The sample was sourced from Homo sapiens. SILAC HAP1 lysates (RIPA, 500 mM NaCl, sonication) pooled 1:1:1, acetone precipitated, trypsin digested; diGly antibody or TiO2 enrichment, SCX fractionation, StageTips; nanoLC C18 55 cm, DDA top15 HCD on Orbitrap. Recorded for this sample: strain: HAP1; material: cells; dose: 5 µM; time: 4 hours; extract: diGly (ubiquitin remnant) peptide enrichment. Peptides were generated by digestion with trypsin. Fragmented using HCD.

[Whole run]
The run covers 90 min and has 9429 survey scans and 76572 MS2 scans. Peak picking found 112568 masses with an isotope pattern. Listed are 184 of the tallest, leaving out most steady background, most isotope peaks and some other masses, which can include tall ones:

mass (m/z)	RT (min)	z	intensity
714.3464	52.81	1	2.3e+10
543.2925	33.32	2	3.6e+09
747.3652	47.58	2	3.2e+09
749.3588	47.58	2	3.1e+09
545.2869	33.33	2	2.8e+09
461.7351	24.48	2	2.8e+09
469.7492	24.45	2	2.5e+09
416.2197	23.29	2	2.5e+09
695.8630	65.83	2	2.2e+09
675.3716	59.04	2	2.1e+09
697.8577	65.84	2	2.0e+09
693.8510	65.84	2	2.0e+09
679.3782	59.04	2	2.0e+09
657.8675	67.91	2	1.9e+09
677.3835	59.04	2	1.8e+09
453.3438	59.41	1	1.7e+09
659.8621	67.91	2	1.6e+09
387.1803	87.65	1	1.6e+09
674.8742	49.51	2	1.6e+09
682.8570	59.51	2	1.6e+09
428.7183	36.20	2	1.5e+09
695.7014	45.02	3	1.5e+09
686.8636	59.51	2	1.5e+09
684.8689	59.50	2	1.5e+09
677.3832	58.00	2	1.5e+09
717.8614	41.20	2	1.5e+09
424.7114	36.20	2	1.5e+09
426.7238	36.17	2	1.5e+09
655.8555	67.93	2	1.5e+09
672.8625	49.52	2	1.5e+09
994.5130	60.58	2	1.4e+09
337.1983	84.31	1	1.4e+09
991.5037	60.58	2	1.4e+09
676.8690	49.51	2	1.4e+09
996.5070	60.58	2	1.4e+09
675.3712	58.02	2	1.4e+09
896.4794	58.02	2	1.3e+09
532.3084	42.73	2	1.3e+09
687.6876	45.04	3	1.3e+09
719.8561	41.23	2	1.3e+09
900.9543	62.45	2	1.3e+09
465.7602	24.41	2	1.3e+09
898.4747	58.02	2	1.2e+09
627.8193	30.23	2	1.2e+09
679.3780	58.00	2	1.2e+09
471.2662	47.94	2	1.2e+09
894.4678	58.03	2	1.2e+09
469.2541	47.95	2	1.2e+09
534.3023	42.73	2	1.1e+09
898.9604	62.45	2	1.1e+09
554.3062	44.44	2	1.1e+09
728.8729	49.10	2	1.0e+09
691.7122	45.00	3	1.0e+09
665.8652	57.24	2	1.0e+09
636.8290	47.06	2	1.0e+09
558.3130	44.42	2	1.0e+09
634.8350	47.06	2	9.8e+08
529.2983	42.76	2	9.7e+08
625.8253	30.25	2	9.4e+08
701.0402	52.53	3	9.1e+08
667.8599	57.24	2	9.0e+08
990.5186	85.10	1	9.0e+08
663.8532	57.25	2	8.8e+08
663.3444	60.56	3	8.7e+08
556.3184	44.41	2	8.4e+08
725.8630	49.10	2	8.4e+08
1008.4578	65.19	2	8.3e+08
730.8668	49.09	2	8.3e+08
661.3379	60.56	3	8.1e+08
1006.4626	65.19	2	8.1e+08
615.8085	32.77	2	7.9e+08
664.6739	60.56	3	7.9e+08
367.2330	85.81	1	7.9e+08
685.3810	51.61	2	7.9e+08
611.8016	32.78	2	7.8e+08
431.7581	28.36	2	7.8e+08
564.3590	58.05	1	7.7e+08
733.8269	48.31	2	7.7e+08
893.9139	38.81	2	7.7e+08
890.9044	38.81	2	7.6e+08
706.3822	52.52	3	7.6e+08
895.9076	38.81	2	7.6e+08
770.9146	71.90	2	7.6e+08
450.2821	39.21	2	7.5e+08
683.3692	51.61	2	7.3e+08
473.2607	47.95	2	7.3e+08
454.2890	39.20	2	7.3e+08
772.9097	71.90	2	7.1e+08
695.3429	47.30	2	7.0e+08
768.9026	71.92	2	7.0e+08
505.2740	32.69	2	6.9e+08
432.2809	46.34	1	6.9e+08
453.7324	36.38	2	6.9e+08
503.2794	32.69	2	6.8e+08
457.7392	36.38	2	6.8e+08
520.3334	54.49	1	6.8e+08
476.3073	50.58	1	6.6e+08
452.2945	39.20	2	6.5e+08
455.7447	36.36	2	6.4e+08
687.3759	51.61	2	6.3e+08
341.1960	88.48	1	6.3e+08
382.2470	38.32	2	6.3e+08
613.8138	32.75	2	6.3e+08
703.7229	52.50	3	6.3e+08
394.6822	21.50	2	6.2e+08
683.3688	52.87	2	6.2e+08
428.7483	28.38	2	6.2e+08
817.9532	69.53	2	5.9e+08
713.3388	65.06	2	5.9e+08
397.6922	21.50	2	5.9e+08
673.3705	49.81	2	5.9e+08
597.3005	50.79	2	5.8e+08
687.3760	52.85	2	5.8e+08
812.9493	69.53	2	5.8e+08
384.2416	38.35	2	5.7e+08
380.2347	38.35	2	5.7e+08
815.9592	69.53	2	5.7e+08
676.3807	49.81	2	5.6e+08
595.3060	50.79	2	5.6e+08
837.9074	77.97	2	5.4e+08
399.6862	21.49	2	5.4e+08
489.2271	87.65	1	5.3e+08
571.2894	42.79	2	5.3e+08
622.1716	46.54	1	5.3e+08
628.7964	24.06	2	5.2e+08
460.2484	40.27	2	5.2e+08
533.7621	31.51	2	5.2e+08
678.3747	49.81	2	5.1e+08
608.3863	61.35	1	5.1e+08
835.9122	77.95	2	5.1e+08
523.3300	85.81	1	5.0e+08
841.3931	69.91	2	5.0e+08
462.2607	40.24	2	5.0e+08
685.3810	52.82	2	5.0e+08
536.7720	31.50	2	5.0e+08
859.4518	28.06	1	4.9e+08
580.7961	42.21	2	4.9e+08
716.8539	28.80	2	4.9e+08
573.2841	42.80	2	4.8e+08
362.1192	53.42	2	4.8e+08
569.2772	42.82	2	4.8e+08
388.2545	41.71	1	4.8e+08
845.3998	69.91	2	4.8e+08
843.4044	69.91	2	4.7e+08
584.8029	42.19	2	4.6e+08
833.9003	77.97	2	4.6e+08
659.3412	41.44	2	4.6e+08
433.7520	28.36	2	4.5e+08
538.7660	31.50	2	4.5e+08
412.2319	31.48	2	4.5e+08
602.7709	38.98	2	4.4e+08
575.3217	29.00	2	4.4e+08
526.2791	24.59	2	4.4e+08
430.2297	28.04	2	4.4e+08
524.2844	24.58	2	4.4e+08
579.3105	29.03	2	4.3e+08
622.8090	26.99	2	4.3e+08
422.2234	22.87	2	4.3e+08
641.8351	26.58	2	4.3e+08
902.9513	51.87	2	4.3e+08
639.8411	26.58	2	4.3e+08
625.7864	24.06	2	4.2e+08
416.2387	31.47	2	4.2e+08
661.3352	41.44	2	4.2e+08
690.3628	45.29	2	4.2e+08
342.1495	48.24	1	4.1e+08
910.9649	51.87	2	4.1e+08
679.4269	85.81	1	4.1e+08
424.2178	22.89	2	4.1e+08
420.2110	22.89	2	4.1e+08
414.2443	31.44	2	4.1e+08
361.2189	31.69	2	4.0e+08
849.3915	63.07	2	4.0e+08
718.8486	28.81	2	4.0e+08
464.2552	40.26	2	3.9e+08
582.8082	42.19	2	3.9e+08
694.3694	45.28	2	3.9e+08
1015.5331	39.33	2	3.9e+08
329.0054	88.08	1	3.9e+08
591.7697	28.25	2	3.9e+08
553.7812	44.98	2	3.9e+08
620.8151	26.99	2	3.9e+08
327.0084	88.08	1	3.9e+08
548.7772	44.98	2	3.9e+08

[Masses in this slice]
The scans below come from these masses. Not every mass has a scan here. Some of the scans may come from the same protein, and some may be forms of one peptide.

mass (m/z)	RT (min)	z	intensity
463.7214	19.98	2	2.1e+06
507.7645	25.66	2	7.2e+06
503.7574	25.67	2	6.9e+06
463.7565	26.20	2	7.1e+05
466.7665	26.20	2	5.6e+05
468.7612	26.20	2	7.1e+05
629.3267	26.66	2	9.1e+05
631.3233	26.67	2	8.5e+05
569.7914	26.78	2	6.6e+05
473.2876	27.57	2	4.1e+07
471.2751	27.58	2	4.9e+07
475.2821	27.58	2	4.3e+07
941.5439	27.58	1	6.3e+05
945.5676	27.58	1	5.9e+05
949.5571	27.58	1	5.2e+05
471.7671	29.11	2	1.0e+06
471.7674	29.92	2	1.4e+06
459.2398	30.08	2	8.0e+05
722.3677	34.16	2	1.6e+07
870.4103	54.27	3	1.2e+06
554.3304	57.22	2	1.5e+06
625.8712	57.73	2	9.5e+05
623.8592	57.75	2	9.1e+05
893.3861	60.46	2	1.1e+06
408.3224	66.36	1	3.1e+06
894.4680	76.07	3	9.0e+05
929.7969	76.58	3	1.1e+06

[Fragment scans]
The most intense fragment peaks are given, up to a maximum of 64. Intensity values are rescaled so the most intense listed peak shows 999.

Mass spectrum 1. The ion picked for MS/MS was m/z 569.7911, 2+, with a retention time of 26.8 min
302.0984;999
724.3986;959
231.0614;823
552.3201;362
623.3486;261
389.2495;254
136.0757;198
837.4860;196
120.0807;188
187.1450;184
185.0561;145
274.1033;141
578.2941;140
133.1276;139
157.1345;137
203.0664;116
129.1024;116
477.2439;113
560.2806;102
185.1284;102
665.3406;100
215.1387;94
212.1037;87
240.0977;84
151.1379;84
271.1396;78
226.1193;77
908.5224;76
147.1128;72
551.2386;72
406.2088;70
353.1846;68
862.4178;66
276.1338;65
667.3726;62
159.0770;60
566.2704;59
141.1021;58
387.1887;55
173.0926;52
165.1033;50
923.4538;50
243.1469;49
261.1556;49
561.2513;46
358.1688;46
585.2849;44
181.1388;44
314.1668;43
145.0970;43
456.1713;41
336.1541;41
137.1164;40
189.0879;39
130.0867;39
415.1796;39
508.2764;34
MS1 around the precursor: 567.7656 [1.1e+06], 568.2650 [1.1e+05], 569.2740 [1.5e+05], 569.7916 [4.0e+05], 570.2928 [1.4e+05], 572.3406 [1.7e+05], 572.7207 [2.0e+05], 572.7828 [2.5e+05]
Assignments: 147.11 = y1 | 389.25 = y2 | 552.32 = y3 | 623.35 = y4 | 724.40 = y5 | 837.49 = y6 | 908.52 = y7 | 231.06 = b2 | 302.10 = b3 | 415.18 = b4 | 129.10 = y1-H2O | 130.09 = y1-NH3 | 203.07 = a2 | 274.10 = a3 | 387.19 = a4 | 145.10 = int(TA-CO) | 157.13 = int(AI-CO) | 173.09 = int(TA) | 185.13 = int(AI) | 187.15 = int(IT-CO) | 215.14 = int(IT) | 336.15 = int(TAY) | 406.21 = int(YK(gg)) | 477.24 = int(AYK(gg)) | 578.29 = int(TAYK(gg)) | 136.08 = Imm-Y
Assignment: DDAITAYK(gg)K
Confidence in the match: confident
From: Polymerase delta-interacting protein 3 (POLDIP3, Q9BY77)

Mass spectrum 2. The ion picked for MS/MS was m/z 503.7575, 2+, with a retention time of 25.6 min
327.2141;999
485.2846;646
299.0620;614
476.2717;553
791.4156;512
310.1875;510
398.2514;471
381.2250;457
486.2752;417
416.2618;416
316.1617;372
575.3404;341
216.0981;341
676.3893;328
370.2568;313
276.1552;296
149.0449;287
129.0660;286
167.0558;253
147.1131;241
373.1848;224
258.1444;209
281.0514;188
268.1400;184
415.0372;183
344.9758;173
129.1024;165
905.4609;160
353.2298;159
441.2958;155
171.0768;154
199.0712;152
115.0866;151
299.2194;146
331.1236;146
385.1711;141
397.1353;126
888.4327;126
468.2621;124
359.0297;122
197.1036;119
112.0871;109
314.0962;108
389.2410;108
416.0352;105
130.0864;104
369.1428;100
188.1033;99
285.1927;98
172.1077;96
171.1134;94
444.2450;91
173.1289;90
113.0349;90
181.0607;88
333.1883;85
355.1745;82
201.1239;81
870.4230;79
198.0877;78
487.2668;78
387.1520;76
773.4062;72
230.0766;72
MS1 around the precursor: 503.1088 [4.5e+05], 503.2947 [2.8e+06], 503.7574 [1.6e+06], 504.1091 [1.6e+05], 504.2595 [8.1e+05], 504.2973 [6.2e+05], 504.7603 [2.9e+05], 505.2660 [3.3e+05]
Assignments: 147.11 = y1 | 276.16 = y2 | 389.24 = y3 | 476.27 = y4 | 575.34 = y5 | 676.39 = y6 | 791.42 = y7 | 905.46 = y8 | 216.10 = b2 | 331.12 = b3 | 129.10 = y1-H2O | 130.09 = y1-NH3 | 258.14 = y2-H2O | 773.41 = y7-H2O | 888.43 = y8-NH3 | 198.09 = b2-H2O | 199.07 = b2-NH3 | 314.10 = b3-NH3 | 188.10 = a2
Assignment: TNDTVSIEK
Confidence in the match: confident
From: Activity-dependent neuroprotector homeobox protein 2 (ADNP2, Q6IQ32)

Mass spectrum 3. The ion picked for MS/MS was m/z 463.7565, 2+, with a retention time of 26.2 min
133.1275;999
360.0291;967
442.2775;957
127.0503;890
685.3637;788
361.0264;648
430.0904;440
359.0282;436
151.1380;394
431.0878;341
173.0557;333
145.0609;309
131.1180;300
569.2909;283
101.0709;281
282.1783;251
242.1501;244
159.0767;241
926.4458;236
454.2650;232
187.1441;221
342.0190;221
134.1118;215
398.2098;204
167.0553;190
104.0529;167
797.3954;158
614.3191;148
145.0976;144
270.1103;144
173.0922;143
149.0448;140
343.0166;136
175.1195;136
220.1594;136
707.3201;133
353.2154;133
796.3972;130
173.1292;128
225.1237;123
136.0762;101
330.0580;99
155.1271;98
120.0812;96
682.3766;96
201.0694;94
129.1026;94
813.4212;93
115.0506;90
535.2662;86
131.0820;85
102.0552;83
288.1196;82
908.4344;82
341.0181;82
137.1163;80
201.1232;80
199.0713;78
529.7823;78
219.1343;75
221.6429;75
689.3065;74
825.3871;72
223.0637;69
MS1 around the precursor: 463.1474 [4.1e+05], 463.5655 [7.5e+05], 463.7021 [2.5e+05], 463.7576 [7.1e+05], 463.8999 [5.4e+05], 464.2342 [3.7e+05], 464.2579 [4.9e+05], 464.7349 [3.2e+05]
Assignments: 175.12 = y1 | 442.28 = y4 | 221.64 = y4^2 | 685.36 = y7 | 813.42 = y8 | 242.15 = b2 | 796.40 = y8-NH3 | 398.21 = y8-H2O^2 | 225.12 = b2-NH3 | 101.07 = Imm-Q
Assignment: IQAGDPVAR
Confidence in the match: confident
From: DNA-directed RNA polymerases I, II, and III subunit RPABC1 (POLR2E, P19388)

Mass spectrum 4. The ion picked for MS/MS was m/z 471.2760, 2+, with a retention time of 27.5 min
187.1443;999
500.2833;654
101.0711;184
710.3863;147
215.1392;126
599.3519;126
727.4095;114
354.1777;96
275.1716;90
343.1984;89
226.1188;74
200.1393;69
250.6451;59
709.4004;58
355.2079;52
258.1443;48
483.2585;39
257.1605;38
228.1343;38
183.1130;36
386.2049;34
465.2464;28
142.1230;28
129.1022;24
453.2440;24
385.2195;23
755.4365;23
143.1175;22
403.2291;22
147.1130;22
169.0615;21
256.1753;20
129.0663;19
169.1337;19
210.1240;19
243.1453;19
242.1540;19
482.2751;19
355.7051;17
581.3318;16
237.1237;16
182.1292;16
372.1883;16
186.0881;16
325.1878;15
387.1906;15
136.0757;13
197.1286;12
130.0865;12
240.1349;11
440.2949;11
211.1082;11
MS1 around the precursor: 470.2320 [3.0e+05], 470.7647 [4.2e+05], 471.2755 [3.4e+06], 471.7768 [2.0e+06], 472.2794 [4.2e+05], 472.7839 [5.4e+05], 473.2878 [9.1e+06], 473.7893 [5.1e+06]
Assignments: 147.11 = y1 | 275.17 = y2 | 403.23 = y3 | 500.28 = y4 | 250.65 = y4^2 | 599.35 = y5 | 727.41 = y6 | 215.14 = b2 | 343.20 = b3 | 129.10 = y1-H2O | 130.09 = y1-NH3 | 257.16 = y2-H2O | 258.14 = y2-NH3 | 385.22 = y3-H2O | 386.20 = y3-NH3 | 482.28 = y4-H2O | 483.26 = y4-NH3 | 710.39 = y6-NH3 | 197.13 = b2-H2O | 325.19 = b3-H2O | 187.14 = a2 | 200.14 = int(QV-CO) | 226.12 = int(PQ) | 228.13 = int(QV) | 354.18 = int(PQQ) | 453.24 = int(QVPQ) | 101.07 = Imm-Q
Assignment: TIQVPQQK
Confidence in the match: confident
From: Polymerase delta-interacting protein 3 (POLDIP3, Q9BY77)

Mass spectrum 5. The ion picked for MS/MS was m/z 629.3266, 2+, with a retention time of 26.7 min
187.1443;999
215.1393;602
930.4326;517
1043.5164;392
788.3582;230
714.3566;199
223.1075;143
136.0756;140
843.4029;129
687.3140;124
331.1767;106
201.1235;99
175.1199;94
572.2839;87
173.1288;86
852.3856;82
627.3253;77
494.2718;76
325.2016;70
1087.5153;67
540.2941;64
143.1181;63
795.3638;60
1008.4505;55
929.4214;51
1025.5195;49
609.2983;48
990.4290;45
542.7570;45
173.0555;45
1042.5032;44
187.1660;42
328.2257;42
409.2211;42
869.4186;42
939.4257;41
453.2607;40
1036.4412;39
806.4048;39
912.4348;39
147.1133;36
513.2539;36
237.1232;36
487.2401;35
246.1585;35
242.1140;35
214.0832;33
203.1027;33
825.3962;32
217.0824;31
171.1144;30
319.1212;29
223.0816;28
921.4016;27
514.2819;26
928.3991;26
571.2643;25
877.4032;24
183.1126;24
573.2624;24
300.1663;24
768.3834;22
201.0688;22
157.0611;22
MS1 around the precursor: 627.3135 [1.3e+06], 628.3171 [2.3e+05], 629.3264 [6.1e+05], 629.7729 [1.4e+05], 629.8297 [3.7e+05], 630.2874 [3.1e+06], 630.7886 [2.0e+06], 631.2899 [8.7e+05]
Assignments: 325.20 = y3 | 453.26 = y4 | 540.29 = y5 | 627.33 = y6 | 714.36 = y7 | 843.40 = y8 | 930.43 = y9 | 1043.52 = y10 | 215.14 = b2 | 328.23 = b3 | 825.40 = y8-H2O | 513.25 = y10-H2O^2 | 187.14 = a2 | 173.13 = int(LS-CO) | 183.11 = int(LS-H2O) | 201.12 = int(LS) | 217.08 = int(SE)
Assignment: TLLSESSSQSSK(+4)
Confidence in the match: confident
From: Ubiquitin carboxyl-terminal hydrolase 24 (USP24, Q9UPU5)

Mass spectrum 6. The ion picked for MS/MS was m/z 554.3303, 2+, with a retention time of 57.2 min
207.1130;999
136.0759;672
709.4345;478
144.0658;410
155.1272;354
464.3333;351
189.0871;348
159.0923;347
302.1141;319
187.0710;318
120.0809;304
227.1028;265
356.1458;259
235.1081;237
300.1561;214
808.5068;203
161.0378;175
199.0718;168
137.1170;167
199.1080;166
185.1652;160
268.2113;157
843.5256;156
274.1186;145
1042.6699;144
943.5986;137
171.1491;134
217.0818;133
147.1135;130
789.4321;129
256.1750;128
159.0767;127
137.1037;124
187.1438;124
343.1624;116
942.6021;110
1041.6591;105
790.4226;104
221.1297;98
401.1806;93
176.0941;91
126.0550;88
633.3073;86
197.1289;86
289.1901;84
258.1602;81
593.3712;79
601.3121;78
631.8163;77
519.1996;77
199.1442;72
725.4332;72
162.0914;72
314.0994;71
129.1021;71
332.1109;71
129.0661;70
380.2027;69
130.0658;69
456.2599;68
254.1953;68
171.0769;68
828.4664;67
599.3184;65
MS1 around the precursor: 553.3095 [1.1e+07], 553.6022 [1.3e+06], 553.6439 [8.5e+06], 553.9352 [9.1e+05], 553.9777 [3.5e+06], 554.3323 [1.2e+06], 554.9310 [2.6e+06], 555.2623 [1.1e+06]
Assignments: 155.13 = y1 | 254.20 = y2 | 709.43 = y7 | 808.51 = y8 | 187.07 = b2 | 300.16 = b3 | 137.12 = y1-H2O | 289.19 = y5-H2O^2 | 159.08 = a2
Assignment: GELVGGLDIVK(+8)
Confidence in the match: confident
From: Glutaredoxin-3 (GLRX3, O76003)

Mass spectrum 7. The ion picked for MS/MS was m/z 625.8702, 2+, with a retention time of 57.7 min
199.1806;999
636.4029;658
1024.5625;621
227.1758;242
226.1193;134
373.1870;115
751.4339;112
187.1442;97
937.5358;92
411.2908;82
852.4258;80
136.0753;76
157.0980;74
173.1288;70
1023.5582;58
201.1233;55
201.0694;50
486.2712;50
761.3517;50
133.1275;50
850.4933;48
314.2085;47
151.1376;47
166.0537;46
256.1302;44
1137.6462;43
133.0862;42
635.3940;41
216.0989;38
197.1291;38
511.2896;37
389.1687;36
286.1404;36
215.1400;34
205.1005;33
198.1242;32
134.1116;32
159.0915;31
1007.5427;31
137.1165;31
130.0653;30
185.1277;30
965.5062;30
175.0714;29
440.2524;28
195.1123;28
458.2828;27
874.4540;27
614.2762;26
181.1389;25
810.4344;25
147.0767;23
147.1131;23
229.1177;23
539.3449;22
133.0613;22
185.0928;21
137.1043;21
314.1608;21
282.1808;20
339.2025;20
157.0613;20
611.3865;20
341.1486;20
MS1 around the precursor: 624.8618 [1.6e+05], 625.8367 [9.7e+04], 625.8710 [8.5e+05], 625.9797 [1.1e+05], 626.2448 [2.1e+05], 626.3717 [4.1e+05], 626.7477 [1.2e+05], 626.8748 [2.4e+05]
Assignments: 151.14 = y1 | 411.29 = y3 | 539.34 = y4 | 636.40 = y5 | 751.43 = y6 | 850.49 = y7 | 937.54 = y8 | 1024.56 = y9 | 1137.65 = y10 | 227.18 = b2 | 314.21 = b3 | 133.13 = y1-H2O | 134.11 = y1-NH3 | 1007.54 = y9-NH3 | 199.18 = a2 | 147.08 = int(SS-CO) | 157.06 = int(SS-H2O) | 173.13 = int(IS-CO) | 175.07 = int(SS) | 198.12 = int(PQ-CO) | 201.12 = int(IS) | 226.12 = int(PQ) | 341.15 = int(DPQ) | 373.19 = int(PQF) | 389.17 = int(SSVD) | 486.27 = int(PQFL)
Assignment: LISSVDPQFLK(+4)
Confidence in the match: confident
From: Protein PBDC1 (PBDC1, Q9BVG4)

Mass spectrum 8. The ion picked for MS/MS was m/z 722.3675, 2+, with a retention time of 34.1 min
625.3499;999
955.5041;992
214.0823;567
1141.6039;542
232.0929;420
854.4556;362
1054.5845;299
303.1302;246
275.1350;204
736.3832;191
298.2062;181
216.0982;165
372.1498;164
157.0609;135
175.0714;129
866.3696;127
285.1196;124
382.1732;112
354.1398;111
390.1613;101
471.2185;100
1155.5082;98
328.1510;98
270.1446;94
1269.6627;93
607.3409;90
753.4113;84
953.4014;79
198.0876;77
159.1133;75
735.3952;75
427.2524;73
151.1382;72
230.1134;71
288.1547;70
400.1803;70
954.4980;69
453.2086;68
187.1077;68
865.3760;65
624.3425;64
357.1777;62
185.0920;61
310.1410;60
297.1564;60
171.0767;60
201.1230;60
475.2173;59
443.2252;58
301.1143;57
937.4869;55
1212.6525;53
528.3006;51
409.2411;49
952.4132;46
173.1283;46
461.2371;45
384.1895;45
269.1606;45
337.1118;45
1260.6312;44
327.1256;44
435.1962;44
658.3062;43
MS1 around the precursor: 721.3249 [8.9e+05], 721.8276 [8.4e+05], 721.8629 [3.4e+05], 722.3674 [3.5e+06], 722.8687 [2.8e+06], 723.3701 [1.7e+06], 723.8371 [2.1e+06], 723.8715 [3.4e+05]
Assignments: 151.14 = y1 | 298.21 = y2 | 427.25 = y3 | 528.30 = y4 | 625.35 = y5 | 753.41 = y6 | 854.46 = y7 | 955.50 = y8 | 1141.60 = y10 | 1212.65 = y11 | 1269.66 = y12 | 175.07 = b2 | 232.09 = b3 | 303.13 = b4 | 390.16 = b5 | 409.24 = y3-H2O | 607.34 = y5-H2O | 735.40 = y6-H2O | 736.38 = y6-NH3 | 937.49 = y8-H2O | 157.06 = b2-H2O | 214.08 = b3-H2O | 285.12 = b4-H2O | 372.15 = b5-H2O | 471.22 = b6-H2O | 275.14 = a4 | 159.11 = int(SV-CO) | 173.13 = int(VT-CO) | 187.11 = int(SV) | 198.09 = int(SGA-H2O) | 201.12 = int(VT) | 216.10 = int(SGA) | 230.11 = int(TQ) | 270.14 = int(SVT-H2O) | 288.15 = int(SVT) | 310.14 = int(PTE-H2O) | 328.15 = int(PTE) | 475.22 = int(PTEF)
Assignment: SSGASVTTQPTEFK(+4)
Confidence in the match: confident
From: Polymerase delta-interacting protein 3 (POLDIP3, Q9BY77)

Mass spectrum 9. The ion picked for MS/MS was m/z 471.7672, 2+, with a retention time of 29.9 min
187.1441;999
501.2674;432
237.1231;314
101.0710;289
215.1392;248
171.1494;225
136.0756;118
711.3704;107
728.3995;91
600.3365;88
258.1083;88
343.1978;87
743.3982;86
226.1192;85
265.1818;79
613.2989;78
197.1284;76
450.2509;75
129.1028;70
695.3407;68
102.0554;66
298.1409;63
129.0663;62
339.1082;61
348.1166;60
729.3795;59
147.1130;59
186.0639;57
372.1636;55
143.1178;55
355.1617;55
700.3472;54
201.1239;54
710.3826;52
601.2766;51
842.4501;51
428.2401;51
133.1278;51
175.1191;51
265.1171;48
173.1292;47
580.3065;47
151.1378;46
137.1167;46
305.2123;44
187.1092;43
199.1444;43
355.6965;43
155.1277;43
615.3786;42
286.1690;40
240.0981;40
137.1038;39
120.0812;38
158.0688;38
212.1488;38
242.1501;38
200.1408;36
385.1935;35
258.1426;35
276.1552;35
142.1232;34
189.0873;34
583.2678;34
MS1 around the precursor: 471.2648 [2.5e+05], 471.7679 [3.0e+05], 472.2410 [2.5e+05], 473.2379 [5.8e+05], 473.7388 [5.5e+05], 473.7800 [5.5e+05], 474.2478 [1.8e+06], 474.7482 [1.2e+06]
Relative to scan 4, the neutral mass is about 0.98 Da heavier. Recurring here: scan 4's b2, b3 and y1. Shifted by that mass: scan 4's y2 to 276.16, y4 to 501.27, y5 to 600.34, y6 to 728.40.
Assignments: 147.11 = y1 | 276.16 = y2 | 501.27 = y4 | 600.34 = y5 | 728.40 = y6 | 215.14 = b2 | 343.20 = b3 | 129.10 = y1-H2O | 711.37 = y6-NH3 | 197.13 = b2-H2O | 187.14 = a2 | 355.16 = int(PQQ(deam)) | 101.07 = Imm-Q
Assignment: TIQVPQQ(deam)K
Confidence in the match: probable
From: Polymerase delta-interacting protein 3 (POLDIP3, Q9BY77)

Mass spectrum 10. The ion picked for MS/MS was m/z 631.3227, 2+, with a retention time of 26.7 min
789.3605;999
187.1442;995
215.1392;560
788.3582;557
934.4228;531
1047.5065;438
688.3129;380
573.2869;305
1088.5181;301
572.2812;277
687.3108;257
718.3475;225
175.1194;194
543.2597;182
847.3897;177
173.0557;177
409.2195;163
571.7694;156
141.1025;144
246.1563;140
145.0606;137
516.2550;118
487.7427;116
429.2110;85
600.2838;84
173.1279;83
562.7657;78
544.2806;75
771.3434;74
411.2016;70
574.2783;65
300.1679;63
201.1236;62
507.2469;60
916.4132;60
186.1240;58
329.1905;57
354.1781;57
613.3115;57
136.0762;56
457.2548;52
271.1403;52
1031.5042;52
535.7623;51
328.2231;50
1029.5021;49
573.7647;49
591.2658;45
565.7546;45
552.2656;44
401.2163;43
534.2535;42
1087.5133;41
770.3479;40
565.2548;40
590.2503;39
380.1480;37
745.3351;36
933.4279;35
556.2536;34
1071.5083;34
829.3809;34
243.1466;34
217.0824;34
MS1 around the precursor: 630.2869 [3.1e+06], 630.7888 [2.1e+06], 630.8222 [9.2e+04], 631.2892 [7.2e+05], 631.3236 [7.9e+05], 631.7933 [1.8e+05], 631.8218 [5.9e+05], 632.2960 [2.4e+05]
Relative to scan 5, this peptide measures about 3.99 Da heavier. Recurring here: that scan's b2 and b3. Shifted by that mass: that scan's y3 to 329.19, y4 to 457.25, y5 to 544.28, y8 to 847.39, y9 to 934.42.
Assignments: 329.19 = y3 | 457.25 = y4 | 544.28 = y5 | 847.39 = y8 | 934.42 = y9 | 1047.51 = y10 | 215.14 = b2 | 328.22 = b3 | 829.38 = y8-H2O | 1029.50 = y10-H2O | 572.28 = y11-NH3^2 | 613.31 = b6-H2O | 187.14 = a2
Assignment: TLLSESSSQSSK(+8)
Confidence in the match: confident
From: Ubiquitin carboxyl-terminal hydrolase 24 (USP24, Q9UPU5)

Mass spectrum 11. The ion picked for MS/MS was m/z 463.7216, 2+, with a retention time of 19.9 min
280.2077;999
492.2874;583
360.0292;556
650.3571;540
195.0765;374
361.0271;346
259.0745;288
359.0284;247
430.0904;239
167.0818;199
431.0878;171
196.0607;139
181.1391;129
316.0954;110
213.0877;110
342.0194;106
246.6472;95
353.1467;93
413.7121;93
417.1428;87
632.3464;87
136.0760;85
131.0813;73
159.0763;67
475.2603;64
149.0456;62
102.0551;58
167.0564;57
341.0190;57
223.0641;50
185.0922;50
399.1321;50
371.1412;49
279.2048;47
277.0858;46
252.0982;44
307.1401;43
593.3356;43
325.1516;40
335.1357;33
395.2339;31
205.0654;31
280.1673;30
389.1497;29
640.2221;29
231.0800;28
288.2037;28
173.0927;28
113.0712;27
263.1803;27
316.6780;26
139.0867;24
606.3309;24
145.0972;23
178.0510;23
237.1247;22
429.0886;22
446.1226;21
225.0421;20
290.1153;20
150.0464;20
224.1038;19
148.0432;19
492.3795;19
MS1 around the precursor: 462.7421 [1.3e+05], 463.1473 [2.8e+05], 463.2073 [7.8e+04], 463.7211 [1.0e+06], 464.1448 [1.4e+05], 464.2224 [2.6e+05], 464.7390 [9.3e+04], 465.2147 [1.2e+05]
Assignments: 181.14 = y1 | 280.21 = y2 | 395.23 = y3 | 492.29 = y4 | 246.65 = y4^2 | 593.34 = y5 | 650.36 = y6 | 277.09 = b2 | 263.18 = y2-NH3 | 475.26 = y4-NH3 | 632.35 = y6-H2O | 316.68 = y6-H2O^2 | 213.09 = b2-CH4SO | 259.07 = b2-H2O | 316.10 = b3-H2O | 417.14 = b4-H2O | 102.06 = a1 | 131.08 = int(GT-CO) | 159.08 = int(GT) | 205.07 = int(M(ox)G)
Assignment: EM(ox)GTPDVR(+6)
Confidence in the match: confident
From: Large ribosomal subunit protein eL31 (RPL31, P62899)

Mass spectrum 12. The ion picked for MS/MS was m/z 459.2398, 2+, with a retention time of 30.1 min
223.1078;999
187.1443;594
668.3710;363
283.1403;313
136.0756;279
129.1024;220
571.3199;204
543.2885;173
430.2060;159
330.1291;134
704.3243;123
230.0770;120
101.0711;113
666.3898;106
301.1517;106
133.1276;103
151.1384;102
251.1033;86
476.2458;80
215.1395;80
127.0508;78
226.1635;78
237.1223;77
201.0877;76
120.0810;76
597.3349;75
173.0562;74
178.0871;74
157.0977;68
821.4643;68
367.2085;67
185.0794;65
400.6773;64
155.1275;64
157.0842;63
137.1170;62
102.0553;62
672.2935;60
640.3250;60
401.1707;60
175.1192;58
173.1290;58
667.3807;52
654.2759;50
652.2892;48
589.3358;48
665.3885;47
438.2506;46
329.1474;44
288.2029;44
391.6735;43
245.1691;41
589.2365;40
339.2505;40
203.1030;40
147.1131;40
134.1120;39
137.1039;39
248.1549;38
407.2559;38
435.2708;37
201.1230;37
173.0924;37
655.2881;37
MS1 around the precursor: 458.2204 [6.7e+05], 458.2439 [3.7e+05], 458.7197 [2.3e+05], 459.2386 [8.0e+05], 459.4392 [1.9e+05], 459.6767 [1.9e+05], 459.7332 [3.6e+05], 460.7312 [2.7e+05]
Assignments: none made
Assignment: no reliable match

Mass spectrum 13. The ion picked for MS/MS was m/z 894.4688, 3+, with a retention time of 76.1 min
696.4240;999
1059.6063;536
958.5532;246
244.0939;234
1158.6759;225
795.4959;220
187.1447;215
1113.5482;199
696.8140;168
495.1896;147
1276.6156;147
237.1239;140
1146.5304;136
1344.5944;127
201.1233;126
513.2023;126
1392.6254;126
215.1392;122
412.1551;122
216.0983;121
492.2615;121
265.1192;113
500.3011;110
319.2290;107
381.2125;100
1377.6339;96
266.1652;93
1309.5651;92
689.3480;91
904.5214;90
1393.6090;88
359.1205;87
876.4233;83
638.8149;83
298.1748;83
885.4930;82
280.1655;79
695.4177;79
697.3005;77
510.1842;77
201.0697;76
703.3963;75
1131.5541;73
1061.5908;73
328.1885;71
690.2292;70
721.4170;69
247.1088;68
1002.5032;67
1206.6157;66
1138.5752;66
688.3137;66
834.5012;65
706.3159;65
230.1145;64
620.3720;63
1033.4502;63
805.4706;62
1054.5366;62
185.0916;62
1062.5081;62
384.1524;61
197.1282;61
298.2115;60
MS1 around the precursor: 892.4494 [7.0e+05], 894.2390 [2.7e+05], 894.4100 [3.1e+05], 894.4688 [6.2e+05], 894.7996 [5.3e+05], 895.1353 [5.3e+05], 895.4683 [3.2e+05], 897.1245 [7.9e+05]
Assignments: 298.21 = y2 | 500.30 = y4 | 696.42 = y6 | 795.50 = y7 | 958.55 = y8 | 1059.61 = y9 | 1158.68 = y10 | 244.09 = b2 | 359.12 = b3 | 690.23 = b6 | 1033.45 = b9 | 1146.53 = b10 | 1309.57 = b11 | 1392.63 = b12-H2O | 1393.61 = b12-NH3 | 696.81 = b12-H2O^2 | 697.30 = b12-NH3^2 | 216.10 = a2 | 185.09 = int(SP) | 187.14 = int(TL-CO) | 197.13 = int(VP) | 201.12 = int(VT) | 215.14 = int(TL) | 237.12 = int(YT-CO) | 247.11 = int(YT-H2O) | 265.12 = int(YT) | 280.17 = int(PVT-H2O) | 298.17 = int(PVT) | 620.37 = int(PNK(+4)LY) | 721.42 = int(PNK(+4)LYT)
Assignment: NEDEDSPNK(+4)LYTLVTYVPVTTFK(+4)
Confidence in the match: confident
From: Large ribosomal subunit protein eL31 (RPL31, P62899)

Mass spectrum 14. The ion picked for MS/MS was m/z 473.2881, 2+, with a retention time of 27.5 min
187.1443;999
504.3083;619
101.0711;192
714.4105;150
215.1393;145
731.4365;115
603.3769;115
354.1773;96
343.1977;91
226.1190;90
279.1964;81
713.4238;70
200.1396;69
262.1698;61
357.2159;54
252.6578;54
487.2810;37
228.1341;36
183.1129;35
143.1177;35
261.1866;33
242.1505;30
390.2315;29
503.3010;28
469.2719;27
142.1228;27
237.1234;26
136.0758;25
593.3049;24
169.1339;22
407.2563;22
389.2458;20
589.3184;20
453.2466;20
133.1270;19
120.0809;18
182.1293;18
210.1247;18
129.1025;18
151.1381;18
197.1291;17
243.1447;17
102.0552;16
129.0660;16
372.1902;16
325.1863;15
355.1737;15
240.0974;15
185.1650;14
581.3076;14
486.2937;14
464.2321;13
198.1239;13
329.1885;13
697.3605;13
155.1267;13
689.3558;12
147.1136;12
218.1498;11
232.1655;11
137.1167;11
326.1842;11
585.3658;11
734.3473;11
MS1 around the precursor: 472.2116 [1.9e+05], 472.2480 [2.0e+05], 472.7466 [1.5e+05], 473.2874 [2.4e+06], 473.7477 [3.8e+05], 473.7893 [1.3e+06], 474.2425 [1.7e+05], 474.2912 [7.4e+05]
Against scan 4, the neutral mass is about 4.02 Da heavier. Shared peaks include scan 4's b2 and b3. Shifted by that mass, divided by the ion's charge: that scan's y1 to 151.14, y2 to 279.20, y3 to 407.26, y4 to 504.31, y4^2 to 252.66.
Assignments: 151.14 = y1 | 279.20 = y2 | 407.26 = y3 | 504.31 = y4 | 252.66 = y4^2 | 603.38 = y5 | 731.44 = y6 | 215.14 = b2 | 343.20 = b3 | 133.13 = y1-H2O | 261.19 = y2-H2O | 262.17 = y2-NH3 | 389.25 = y3-H2O | 390.23 = y3-NH3 | 487.28 = y4-NH3 | 714.41 = y6-NH3 | 197.13 = b2-H2O | 325.19 = b3-H2O | 187.14 = a2 | 198.12 = int(PQ-CO) | 200.14 = int(QV-CO) | 226.12 = int(PQ) | 228.13 = int(QV) | 242.15 = int(IQ) | 354.18 = int(PQQ) | 453.25 = int(QVPQ) | 101.07 = Imm-Q
Assignment: TIQVPQQK(+4)
Confidence in the match: confident
From: Polymerase delta-interacting protein 3 (POLDIP3, Q9BY77)

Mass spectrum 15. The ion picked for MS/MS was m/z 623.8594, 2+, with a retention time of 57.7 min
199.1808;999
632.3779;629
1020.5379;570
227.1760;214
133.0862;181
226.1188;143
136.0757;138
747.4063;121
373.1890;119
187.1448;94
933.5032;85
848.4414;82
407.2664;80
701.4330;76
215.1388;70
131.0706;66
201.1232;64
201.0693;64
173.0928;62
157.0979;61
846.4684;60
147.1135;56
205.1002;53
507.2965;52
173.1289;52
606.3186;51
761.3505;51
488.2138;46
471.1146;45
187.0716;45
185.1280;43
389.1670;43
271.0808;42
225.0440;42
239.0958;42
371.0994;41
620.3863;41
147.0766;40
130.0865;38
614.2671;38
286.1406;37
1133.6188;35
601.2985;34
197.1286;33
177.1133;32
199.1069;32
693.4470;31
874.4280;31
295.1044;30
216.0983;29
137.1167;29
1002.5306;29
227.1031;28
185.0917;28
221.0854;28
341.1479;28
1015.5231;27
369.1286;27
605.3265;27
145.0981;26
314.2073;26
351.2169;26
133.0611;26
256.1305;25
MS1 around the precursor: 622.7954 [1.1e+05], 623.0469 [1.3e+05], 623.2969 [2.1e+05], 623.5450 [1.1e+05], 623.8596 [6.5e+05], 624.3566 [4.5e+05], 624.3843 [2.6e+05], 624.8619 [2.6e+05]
Relative to scan 7, this peptide measures about 4.02 Da lighter. Recurring here: that scan's b2 and b3. Shifted by that mass: that scan's y1 to 147.11, y3 to 407.27, y5 to 632.38, y6 to 747.41, y7 to 846.47.
Assignments: 147.11 = y1 | 407.27 = y3 | 632.38 = y5 | 747.41 = y6 | 846.47 = y7 | 933.50 = y8 | 1020.54 = y9 | 1133.62 = y10 | 227.18 = b2 | 314.21 = b3 | 130.09 = y1-NH3 | 1002.53 = y9-H2O | 199.18 = a2 | 173.13 = int(IS-CO) | 201.12 = int(IS) | 226.12 = int(PQ) | 341.15 = int(DPQ) | 373.19 = int(PQF) | 389.17 = int(SSVD) | 488.21 = int(DPQF)
Assignment: LISSVDPQFLK
Confidence in the match: confident
From: Protein PBDC1 (PBDC1, Q9BVG4)

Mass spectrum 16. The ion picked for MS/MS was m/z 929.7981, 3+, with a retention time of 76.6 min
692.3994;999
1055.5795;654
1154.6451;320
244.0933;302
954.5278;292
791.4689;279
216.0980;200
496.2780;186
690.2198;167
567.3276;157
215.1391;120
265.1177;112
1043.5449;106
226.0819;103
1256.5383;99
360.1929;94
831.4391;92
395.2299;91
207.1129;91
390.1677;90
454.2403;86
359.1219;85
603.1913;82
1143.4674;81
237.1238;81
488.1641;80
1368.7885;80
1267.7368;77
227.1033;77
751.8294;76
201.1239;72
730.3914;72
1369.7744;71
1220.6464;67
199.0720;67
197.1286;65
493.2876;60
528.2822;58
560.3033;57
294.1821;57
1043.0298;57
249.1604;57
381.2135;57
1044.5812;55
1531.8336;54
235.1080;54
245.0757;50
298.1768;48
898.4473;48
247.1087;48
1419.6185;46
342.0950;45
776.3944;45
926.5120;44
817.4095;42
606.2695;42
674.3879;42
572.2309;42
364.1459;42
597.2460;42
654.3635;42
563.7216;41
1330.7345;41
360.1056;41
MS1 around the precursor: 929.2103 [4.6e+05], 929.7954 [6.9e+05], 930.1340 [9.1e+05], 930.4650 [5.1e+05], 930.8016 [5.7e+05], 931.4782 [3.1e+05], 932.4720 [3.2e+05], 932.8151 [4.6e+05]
Against scan 13, this peptide measures about 105.99 Da heavier. Shared peaks include that scan's b2, b3 and b6.
Assignments: 294.18 = y2 | 395.23 = y3 | 496.28 = y4 | 298.18 = y5^2 | 692.40 = y6 | 791.47 = y7 | 954.53 = y8 | 1055.58 = y9 | 1154.65 = y10 | 1267.74 = y11 | 1368.79 = y12 | 1531.83 = y13 | 244.09 = b2 | 359.12 = b3 | 488.16 = b4 | 603.19 = b5 | 690.22 = b6 | 1143.47 = b9 | 572.23 = b9^2 | 1256.54 = b10 | 1419.62 = b11 | 674.39 = y6-H2O | 226.08 = b2-H2O | 342.10 = b3-NH3 | 563.72 = b9-NH3^2 | 751.83 = b12-H2O^2 | 216.10 = a2 | 197.13 = int(VP) | 201.12 = int(VT) | 215.14 = int(TL) | 237.12 = int(YT-CO) | 245.08 = int(ED) | 247.11 = int(YT-H2O) | 265.12 = int(YT) | 360.11 = int(DED) | 360.19 = int(YVP) | 454.24 = int(PNK(gg)) | 567.33 = int(PNK(gg)L) | 730.39 = int(PNK(gg)LY) | 831.44 = int(PNK(gg)LYT)
Assignment: NEDEDSPNK(gg)LYTLVTYVPVTTFK
Confidence in the match: confident
From: Large ribosomal subunit protein eL31 (RPL31, P62899)

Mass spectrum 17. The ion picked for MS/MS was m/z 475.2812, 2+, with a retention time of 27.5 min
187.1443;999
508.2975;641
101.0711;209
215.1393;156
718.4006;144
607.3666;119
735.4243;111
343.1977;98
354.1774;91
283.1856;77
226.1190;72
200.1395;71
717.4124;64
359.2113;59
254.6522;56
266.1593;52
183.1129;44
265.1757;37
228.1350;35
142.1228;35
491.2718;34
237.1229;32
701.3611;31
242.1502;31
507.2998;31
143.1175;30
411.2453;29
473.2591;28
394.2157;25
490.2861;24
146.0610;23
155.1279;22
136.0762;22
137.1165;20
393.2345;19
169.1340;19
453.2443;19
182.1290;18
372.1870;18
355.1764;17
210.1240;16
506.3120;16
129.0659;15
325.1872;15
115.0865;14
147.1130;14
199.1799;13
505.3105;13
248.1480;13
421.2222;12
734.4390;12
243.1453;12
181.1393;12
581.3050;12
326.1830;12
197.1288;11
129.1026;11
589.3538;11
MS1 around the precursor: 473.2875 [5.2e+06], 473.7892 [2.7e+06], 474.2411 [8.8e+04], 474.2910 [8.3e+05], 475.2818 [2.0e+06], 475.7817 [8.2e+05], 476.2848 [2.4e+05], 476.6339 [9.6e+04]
Relative to scan 4, this peptide measures about 8.01 Da heavier. Recurring here: that scan's b2 and b3. Shifted by that mass, divided by the ion's charge: scan 4's y1 to 155.13, y2 to 283.19, y3 to 411.25, y4 to 508.30, y4^2 to 254.65.
Assignments: 155.13 = y1 | 283.19 = y2 | 411.25 = y3 | 508.30 = y4 | 254.65 = y4^2 | 607.37 = y5 | 735.42 = y6 | 215.14 = b2 | 343.20 = b3 | 137.12 = y1-H2O | 265.18 = y2-H2O | 266.16 = y2-NH3 | 393.23 = y3-H2O | 394.22 = y3-NH3 | 490.29 = y4-H2O | 491.27 = y4-NH3 | 718.40 = y6-NH3 | 197.13 = b2-H2O | 325.19 = b3-H2O | 187.14 = a2 | 200.14 = int(QV-CO) | 226.12 = int(PQ) | 228.14 = int(QV) | 242.15 = int(IQ) | 354.18 = int(PQQ) | 453.24 = int(QVPQ) | 101.07 = Imm-Q
Assignment: TIQVPQQK(+8)
Confidence in the match: confident
From: Polymerase delta-interacting protein 3 (POLDIP3, Q9BY77)

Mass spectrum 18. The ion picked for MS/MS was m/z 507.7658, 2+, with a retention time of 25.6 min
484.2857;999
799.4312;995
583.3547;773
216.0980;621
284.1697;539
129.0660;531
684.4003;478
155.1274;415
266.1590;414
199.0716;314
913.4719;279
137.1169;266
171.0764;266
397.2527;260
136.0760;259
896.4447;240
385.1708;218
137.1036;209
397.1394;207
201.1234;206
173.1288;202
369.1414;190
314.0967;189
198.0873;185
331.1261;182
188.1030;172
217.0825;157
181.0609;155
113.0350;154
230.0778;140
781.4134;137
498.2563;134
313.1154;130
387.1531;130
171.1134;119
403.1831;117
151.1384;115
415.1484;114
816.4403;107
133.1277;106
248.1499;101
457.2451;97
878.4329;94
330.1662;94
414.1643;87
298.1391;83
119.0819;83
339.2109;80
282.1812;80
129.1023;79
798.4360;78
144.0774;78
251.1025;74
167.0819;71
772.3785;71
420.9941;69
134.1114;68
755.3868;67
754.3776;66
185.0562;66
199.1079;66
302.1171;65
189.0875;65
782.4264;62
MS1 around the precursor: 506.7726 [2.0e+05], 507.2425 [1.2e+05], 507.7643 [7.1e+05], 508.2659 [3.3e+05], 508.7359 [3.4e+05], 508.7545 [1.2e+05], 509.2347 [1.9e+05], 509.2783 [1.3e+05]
Compared with scan 2, the neutral mass is about 8.02 Da heavier. Recurring here: scan 2's b2 and b3. Moved by the same mass: that scan's y1 to 155.13, y2 to 284.17, y3 to 397.25, y4 to 484.29, y5 to 583.35.
Assignments: 155.13 = y1 | 284.17 = y2 | 397.25 = y3 | 484.29 = y4 | 583.35 = y5 | 684.40 = y6 | 799.43 = y7 | 913.47 = y8 | 457.25 = y8^2 | 216.10 = b2 | 331.13 = b3 | 137.12 = y1-H2O | 266.16 = y2-H2O | 781.41 = y7-H2O | 896.44 = y8-NH3 | 198.09 = b2-H2O | 199.07 = b2-NH3 | 313.12 = b3-H2O | 314.10 = b3-NH3 | 414.16 = b4-H2O | 415.15 = b4-NH3 | 188.10 = a2 | 173.13 = int(TV-CO) | 189.09 = int(DT-CO) | 201.12 = int(TV) | 217.08 = int(DT) | 230.08 = int(ND) | 330.17 = int(SIE) | 403.18 = int(DTVS)
Assignment: TNDTVSIEK(+8)
Confidence in the match: confident
From: Activity-dependent neuroprotector homeobox protein 2 (ADNP2, Q6IQ32)

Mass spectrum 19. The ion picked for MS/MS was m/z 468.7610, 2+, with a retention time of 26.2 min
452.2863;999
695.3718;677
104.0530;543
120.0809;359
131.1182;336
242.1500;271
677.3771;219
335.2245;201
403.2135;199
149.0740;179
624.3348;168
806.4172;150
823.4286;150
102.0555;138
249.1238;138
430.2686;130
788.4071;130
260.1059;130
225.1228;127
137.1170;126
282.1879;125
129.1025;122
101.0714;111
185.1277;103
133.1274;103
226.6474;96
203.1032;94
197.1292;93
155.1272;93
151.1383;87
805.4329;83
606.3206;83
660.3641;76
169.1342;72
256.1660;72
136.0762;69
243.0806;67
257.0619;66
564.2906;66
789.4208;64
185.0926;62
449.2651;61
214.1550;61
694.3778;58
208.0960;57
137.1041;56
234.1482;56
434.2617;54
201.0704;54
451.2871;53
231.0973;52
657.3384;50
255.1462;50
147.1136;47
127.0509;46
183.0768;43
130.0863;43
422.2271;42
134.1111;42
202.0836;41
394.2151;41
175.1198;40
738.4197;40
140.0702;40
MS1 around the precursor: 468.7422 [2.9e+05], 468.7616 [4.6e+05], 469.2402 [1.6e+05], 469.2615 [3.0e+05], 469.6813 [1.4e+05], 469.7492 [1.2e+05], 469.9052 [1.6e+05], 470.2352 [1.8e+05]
Compared with scan 3, this peptide measures about 10.01 Da heavier. Recurring here: that scan's b2. Moved by the same mass, divided by the ion's charge: that scan's y1 to 185.13, y4 to 452.29, y4^2 to 226.65, y7 to 695.37, y8 to 823.43.
Assignments: 185.13 = y1 | 256.17 = y2 | 452.29 = y4 | 226.65 = y4^2 | 624.33 = y6 | 695.37 = y7 | 823.43 = y8 | 242.15 = b2 | 606.32 = y6-H2O | 403.21 = y8-H2O^2 | 225.12 = b2-NH3 | 214.16 = a2 | 101.07 = Imm-Q
Assignment: IQAGDPVAR(+10)
Confidence in the match: confident
From: DNA-directed RNA polymerases I, II, and III subunit RPABC1 (POLR2E, P19388)

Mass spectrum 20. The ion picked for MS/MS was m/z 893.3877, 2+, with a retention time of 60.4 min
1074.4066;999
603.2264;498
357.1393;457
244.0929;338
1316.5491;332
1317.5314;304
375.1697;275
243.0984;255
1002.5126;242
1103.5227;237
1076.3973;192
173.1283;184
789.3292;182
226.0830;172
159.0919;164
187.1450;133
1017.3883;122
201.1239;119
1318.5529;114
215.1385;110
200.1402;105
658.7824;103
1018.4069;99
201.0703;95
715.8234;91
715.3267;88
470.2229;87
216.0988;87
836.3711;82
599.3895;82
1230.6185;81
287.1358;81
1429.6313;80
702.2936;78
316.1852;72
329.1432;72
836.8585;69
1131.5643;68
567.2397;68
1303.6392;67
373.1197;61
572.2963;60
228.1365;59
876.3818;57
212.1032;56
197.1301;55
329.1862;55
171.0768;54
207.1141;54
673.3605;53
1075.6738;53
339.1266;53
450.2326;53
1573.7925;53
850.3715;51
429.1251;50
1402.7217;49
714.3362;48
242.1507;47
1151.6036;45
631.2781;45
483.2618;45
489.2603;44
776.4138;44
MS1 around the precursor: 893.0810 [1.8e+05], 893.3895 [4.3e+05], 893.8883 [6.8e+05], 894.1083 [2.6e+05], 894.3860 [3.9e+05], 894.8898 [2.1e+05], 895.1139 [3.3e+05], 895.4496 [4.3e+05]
Assignments: 375.17 = y2 | 603.23 = y3 | 702.29 = y4 | 789.33 = y5 | 1017.39 = y6 | 1074.41 = y7 | 1316.55 = y8 | 658.78 = y8^2 | 1429.63 = y9 | 715.33 = y9^2 | 836.86 = y11^2 | 243.10 = b2 | 357.14 = b3 | 470.22 = b4 | 339.13 = b3-H2O | 329.14 = a3 | 200.14 = int(NL-CO) | 216.10 = int(EN-CO) | 226.08 = int(EN-H2O) | 228.14 = int(NL) | 244.09 = int(EN) | 373.12 = int(GC[+125.0477]S) | 715.82 = y9^2 13C
Assignment: [+42.0106]-AENLK[+114.0429]GC[+125.0477]SVC[+125.0477]C[+125.0477]K
Confidence in the match: probable
From: Histone-lysine N-methyltransferase SUV39H1 (SUV39H1, O43463)

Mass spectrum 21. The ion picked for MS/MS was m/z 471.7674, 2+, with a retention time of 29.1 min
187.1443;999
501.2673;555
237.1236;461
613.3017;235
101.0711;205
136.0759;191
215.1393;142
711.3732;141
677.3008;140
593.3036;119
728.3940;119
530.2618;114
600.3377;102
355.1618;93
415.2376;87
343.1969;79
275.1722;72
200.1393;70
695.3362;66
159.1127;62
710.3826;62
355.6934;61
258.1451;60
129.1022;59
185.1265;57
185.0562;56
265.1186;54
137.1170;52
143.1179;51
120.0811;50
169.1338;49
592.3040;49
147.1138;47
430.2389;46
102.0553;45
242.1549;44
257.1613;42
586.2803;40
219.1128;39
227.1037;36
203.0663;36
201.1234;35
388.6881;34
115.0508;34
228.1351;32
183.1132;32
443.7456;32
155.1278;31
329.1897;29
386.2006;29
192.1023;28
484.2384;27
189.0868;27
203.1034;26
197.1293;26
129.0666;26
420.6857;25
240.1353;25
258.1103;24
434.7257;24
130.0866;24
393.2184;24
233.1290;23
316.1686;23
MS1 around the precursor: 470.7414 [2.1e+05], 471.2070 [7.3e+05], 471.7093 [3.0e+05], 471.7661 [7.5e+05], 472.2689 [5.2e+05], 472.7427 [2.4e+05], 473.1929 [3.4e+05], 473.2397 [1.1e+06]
Same precursor as scan 9. A modification may sit on another residue here, which would move the fragments between the two sites. The peaks in common include scan 9's b2, b3, y1, y4, y5 and y6.
Assignments: 147.11 = y1 | 275.17 = y2 | 501.27 = y4 | 600.34 = y5 | 728.39 = y6 | 215.14 = b2 | 343.20 = b3 | 129.10 = y1-H2O | 130.09 = y1-NH3 | 257.16 = y2-H2O | 258.15 = y2-NH3 | 484.24 = y4-NH3 | 711.37 = y6-NH3 | 197.13 = b2-H2O | 187.14 = a2 | 200.14 = int(QV-CO) | 227.10 = int(PQ(deam)) | 228.14 = int(QV) | 258.11 = int(Q(deam)Q) | 355.16 = int(PQ(deam)Q) | 101.07 = Imm-Q
Assignment: TIQVPQ(deam)QK
Confidence in the match: probable
From: Polymerase delta-interacting protein 3 (POLDIP3, Q9BY77)

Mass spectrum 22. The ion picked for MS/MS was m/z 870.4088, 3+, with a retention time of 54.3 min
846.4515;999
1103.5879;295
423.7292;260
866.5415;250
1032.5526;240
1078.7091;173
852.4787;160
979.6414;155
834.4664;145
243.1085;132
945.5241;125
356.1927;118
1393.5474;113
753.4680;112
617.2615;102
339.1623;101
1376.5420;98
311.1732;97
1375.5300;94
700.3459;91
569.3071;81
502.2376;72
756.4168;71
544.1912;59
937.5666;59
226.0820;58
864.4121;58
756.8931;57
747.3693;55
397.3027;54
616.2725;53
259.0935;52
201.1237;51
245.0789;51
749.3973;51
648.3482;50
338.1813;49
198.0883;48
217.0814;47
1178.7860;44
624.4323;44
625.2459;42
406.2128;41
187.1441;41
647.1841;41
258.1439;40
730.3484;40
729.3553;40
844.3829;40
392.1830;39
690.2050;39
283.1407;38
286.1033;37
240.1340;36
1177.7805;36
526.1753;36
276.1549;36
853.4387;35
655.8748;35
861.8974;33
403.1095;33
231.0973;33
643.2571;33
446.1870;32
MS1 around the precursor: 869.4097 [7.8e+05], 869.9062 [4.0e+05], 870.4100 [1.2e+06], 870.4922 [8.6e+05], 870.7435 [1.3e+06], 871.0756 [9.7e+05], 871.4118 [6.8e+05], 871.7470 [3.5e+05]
Assignments: 406.21 = y3 | 648.35 = y4 | 749.40 = y5 | 846.45 = y6 | 423.73 = y6^2 | 945.52 = y7 | 1032.55 = y8 | 1103.59 = y9 | 243.11 = b2 | 356.19 = b3 | 747.37 = b6 | 1393.55 = b12 | 226.08 = b2-NH3 | 338.18 = b3-H2O | 616.27 = b5-H2O | 617.26 = b5-NH3 | 729.36 = b6-H2O | 730.35 = b6-NH3 | 844.38 = b7-H2O | 1375.53 = b12-H2O | 864.41 = precursor-H2O^3 | 217.08 = int(DE-CO) | 240.13 = int(ASV-H2O) | 245.08 = int(DE) | 258.14 = int(ASV) | 392.18 = int(LYD) | 403.11 = int(DDDG) | 569.31 = int(PTK(gg)Q) | 700.35 = int(PTK(gg)QM) | 1376.54 = b12-H2O 13C
Assignment: QNLYDLDEDDDGIASVPTK(gg)QMK
Confidence in the match: confident
From: Polymerase delta-interacting protein 3 (POLDIP3, Q9BY77)

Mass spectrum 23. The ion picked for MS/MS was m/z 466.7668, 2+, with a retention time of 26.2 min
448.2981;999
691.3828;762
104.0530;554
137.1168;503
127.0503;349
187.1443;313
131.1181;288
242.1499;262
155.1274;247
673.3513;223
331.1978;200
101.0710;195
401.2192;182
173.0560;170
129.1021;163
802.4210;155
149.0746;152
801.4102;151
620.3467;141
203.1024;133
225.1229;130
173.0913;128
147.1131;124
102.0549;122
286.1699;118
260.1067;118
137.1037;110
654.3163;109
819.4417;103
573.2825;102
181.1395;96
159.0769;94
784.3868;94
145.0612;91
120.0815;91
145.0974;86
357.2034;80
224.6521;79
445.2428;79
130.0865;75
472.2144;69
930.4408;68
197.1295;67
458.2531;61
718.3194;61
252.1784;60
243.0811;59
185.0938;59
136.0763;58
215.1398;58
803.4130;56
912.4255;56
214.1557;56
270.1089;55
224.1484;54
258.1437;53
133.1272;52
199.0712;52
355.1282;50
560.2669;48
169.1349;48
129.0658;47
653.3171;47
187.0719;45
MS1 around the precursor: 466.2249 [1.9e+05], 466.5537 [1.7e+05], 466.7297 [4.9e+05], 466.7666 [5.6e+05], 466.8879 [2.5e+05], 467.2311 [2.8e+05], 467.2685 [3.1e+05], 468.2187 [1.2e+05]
Against scan 3, this peptide measures about 6.02 Da heavier. The peaks in common include that scan's b2. Shifted by that mass, divided by the ion's charge: that scan's y1 to 181.14, y4 to 448.30, y4^2 to 224.65, y7 to 691.38, y8 to 819.44.
Assignments: 181.14 = y1 | 252.18 = y2 | 448.30 = y4 | 224.65 = y4^2 | 620.35 = y6 | 691.38 = y7 | 819.44 = y8 | 242.15 = b2 | 802.42 = y8-NH3 | 401.22 = y8-H2O^2 | 225.12 = b2-NH3 | 214.16 = a2 | 458.25 = precursor-NH3^2 | 270.11 = int(GDP) | 101.07 = Imm-Q
Assignment: IQAGDPVAR(+6)
Confidence in the match: confident
From: DNA-directed RNA polymerases I, II, and III subunit RPABC1 (POLR2E, P19388)

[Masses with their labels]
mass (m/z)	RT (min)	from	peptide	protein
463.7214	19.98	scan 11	EM(ox)GTPDVR(+6)	RPL31
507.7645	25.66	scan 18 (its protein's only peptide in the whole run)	TNDTVSIEK(+8)	ADNP2 (rests on one peptide)
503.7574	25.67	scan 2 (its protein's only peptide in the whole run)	TNDTVSIEK	ADNP2 (rests on one peptide)
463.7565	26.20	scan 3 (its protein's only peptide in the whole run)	IQAGDPVAR	POLR2E (rests on one peptide)
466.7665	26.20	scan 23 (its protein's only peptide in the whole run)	IQAGDPVAR(+6)	POLR2E (rests on one peptide)
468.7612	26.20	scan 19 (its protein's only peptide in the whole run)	IQAGDPVAR(+10)	POLR2E (rests on one peptide)
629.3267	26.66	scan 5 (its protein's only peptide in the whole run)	TLLSESSSQSSK(+4)	USP24 (rests on one peptide)
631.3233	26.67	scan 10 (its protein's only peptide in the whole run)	TLLSESSSQSSK(+8)	USP24 (rests on one peptide)
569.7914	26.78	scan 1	DDAITAYK(gg)K	POLDIP3
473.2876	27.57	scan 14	TIQVPQQK(+4)	POLDIP3
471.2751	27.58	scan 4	TIQVPQQK	POLDIP3
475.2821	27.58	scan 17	TIQVPQQK(+8)	POLDIP3
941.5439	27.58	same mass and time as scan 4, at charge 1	TIQVPQQK	POLDIP3
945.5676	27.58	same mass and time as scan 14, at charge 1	TIQVPQQK(+4)	POLDIP3
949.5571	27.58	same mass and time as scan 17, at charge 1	TIQVPQQK(+8)	POLDIP3
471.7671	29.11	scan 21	TIQVPQ(deam)QK	POLDIP3
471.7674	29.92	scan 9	TIQVPQQ(deam)K	POLDIP3
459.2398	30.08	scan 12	unknown	-
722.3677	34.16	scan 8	SSGASVTTQPTEFK(+4)	POLDIP3
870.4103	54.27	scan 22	QNLYDLDEDDDGIASVPTK(gg)QMK	POLDIP3
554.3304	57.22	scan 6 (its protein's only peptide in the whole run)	GELVGGLDIVK(+8)	GLRX3 (rests on one peptide)
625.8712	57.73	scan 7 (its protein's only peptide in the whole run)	LISSVDPQFLK(+4)	PBDC1 (rests on one peptide)
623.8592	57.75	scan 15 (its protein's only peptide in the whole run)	LISSVDPQFLK	PBDC1 (rests on one peptide)
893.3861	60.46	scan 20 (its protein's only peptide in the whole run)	[+42.0106]-AENLK[+114.0429]GC[+125.0477]SVC[+125.0477]C[+125.0477]K	SUV39H1 (rests on one peptide)
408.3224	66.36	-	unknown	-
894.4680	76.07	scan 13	NEDEDSPNK(+4)LYTLVTYVPVTTFK(+4)	RPL31
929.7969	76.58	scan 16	NEDEDSPNK(gg)LYTLVTYVPVTTFK	RPL31

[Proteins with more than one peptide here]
- Scans 1, 4, 8, 9, 14, 17, 21 and 22: 4 peptides of Polymerase delta-interacting protein 3 (POLDIP3, Q9BY77). These scans cover residues 148-155, 179-200, 325-333 and 405-418 of its 421 residues.
- Scans 11, 13 and 16: 2 peptides of Large ribosomal subunit protein eL31 (RPL31, P62899). These scans cover residues 56-63 and 93-115 of its 125 residues.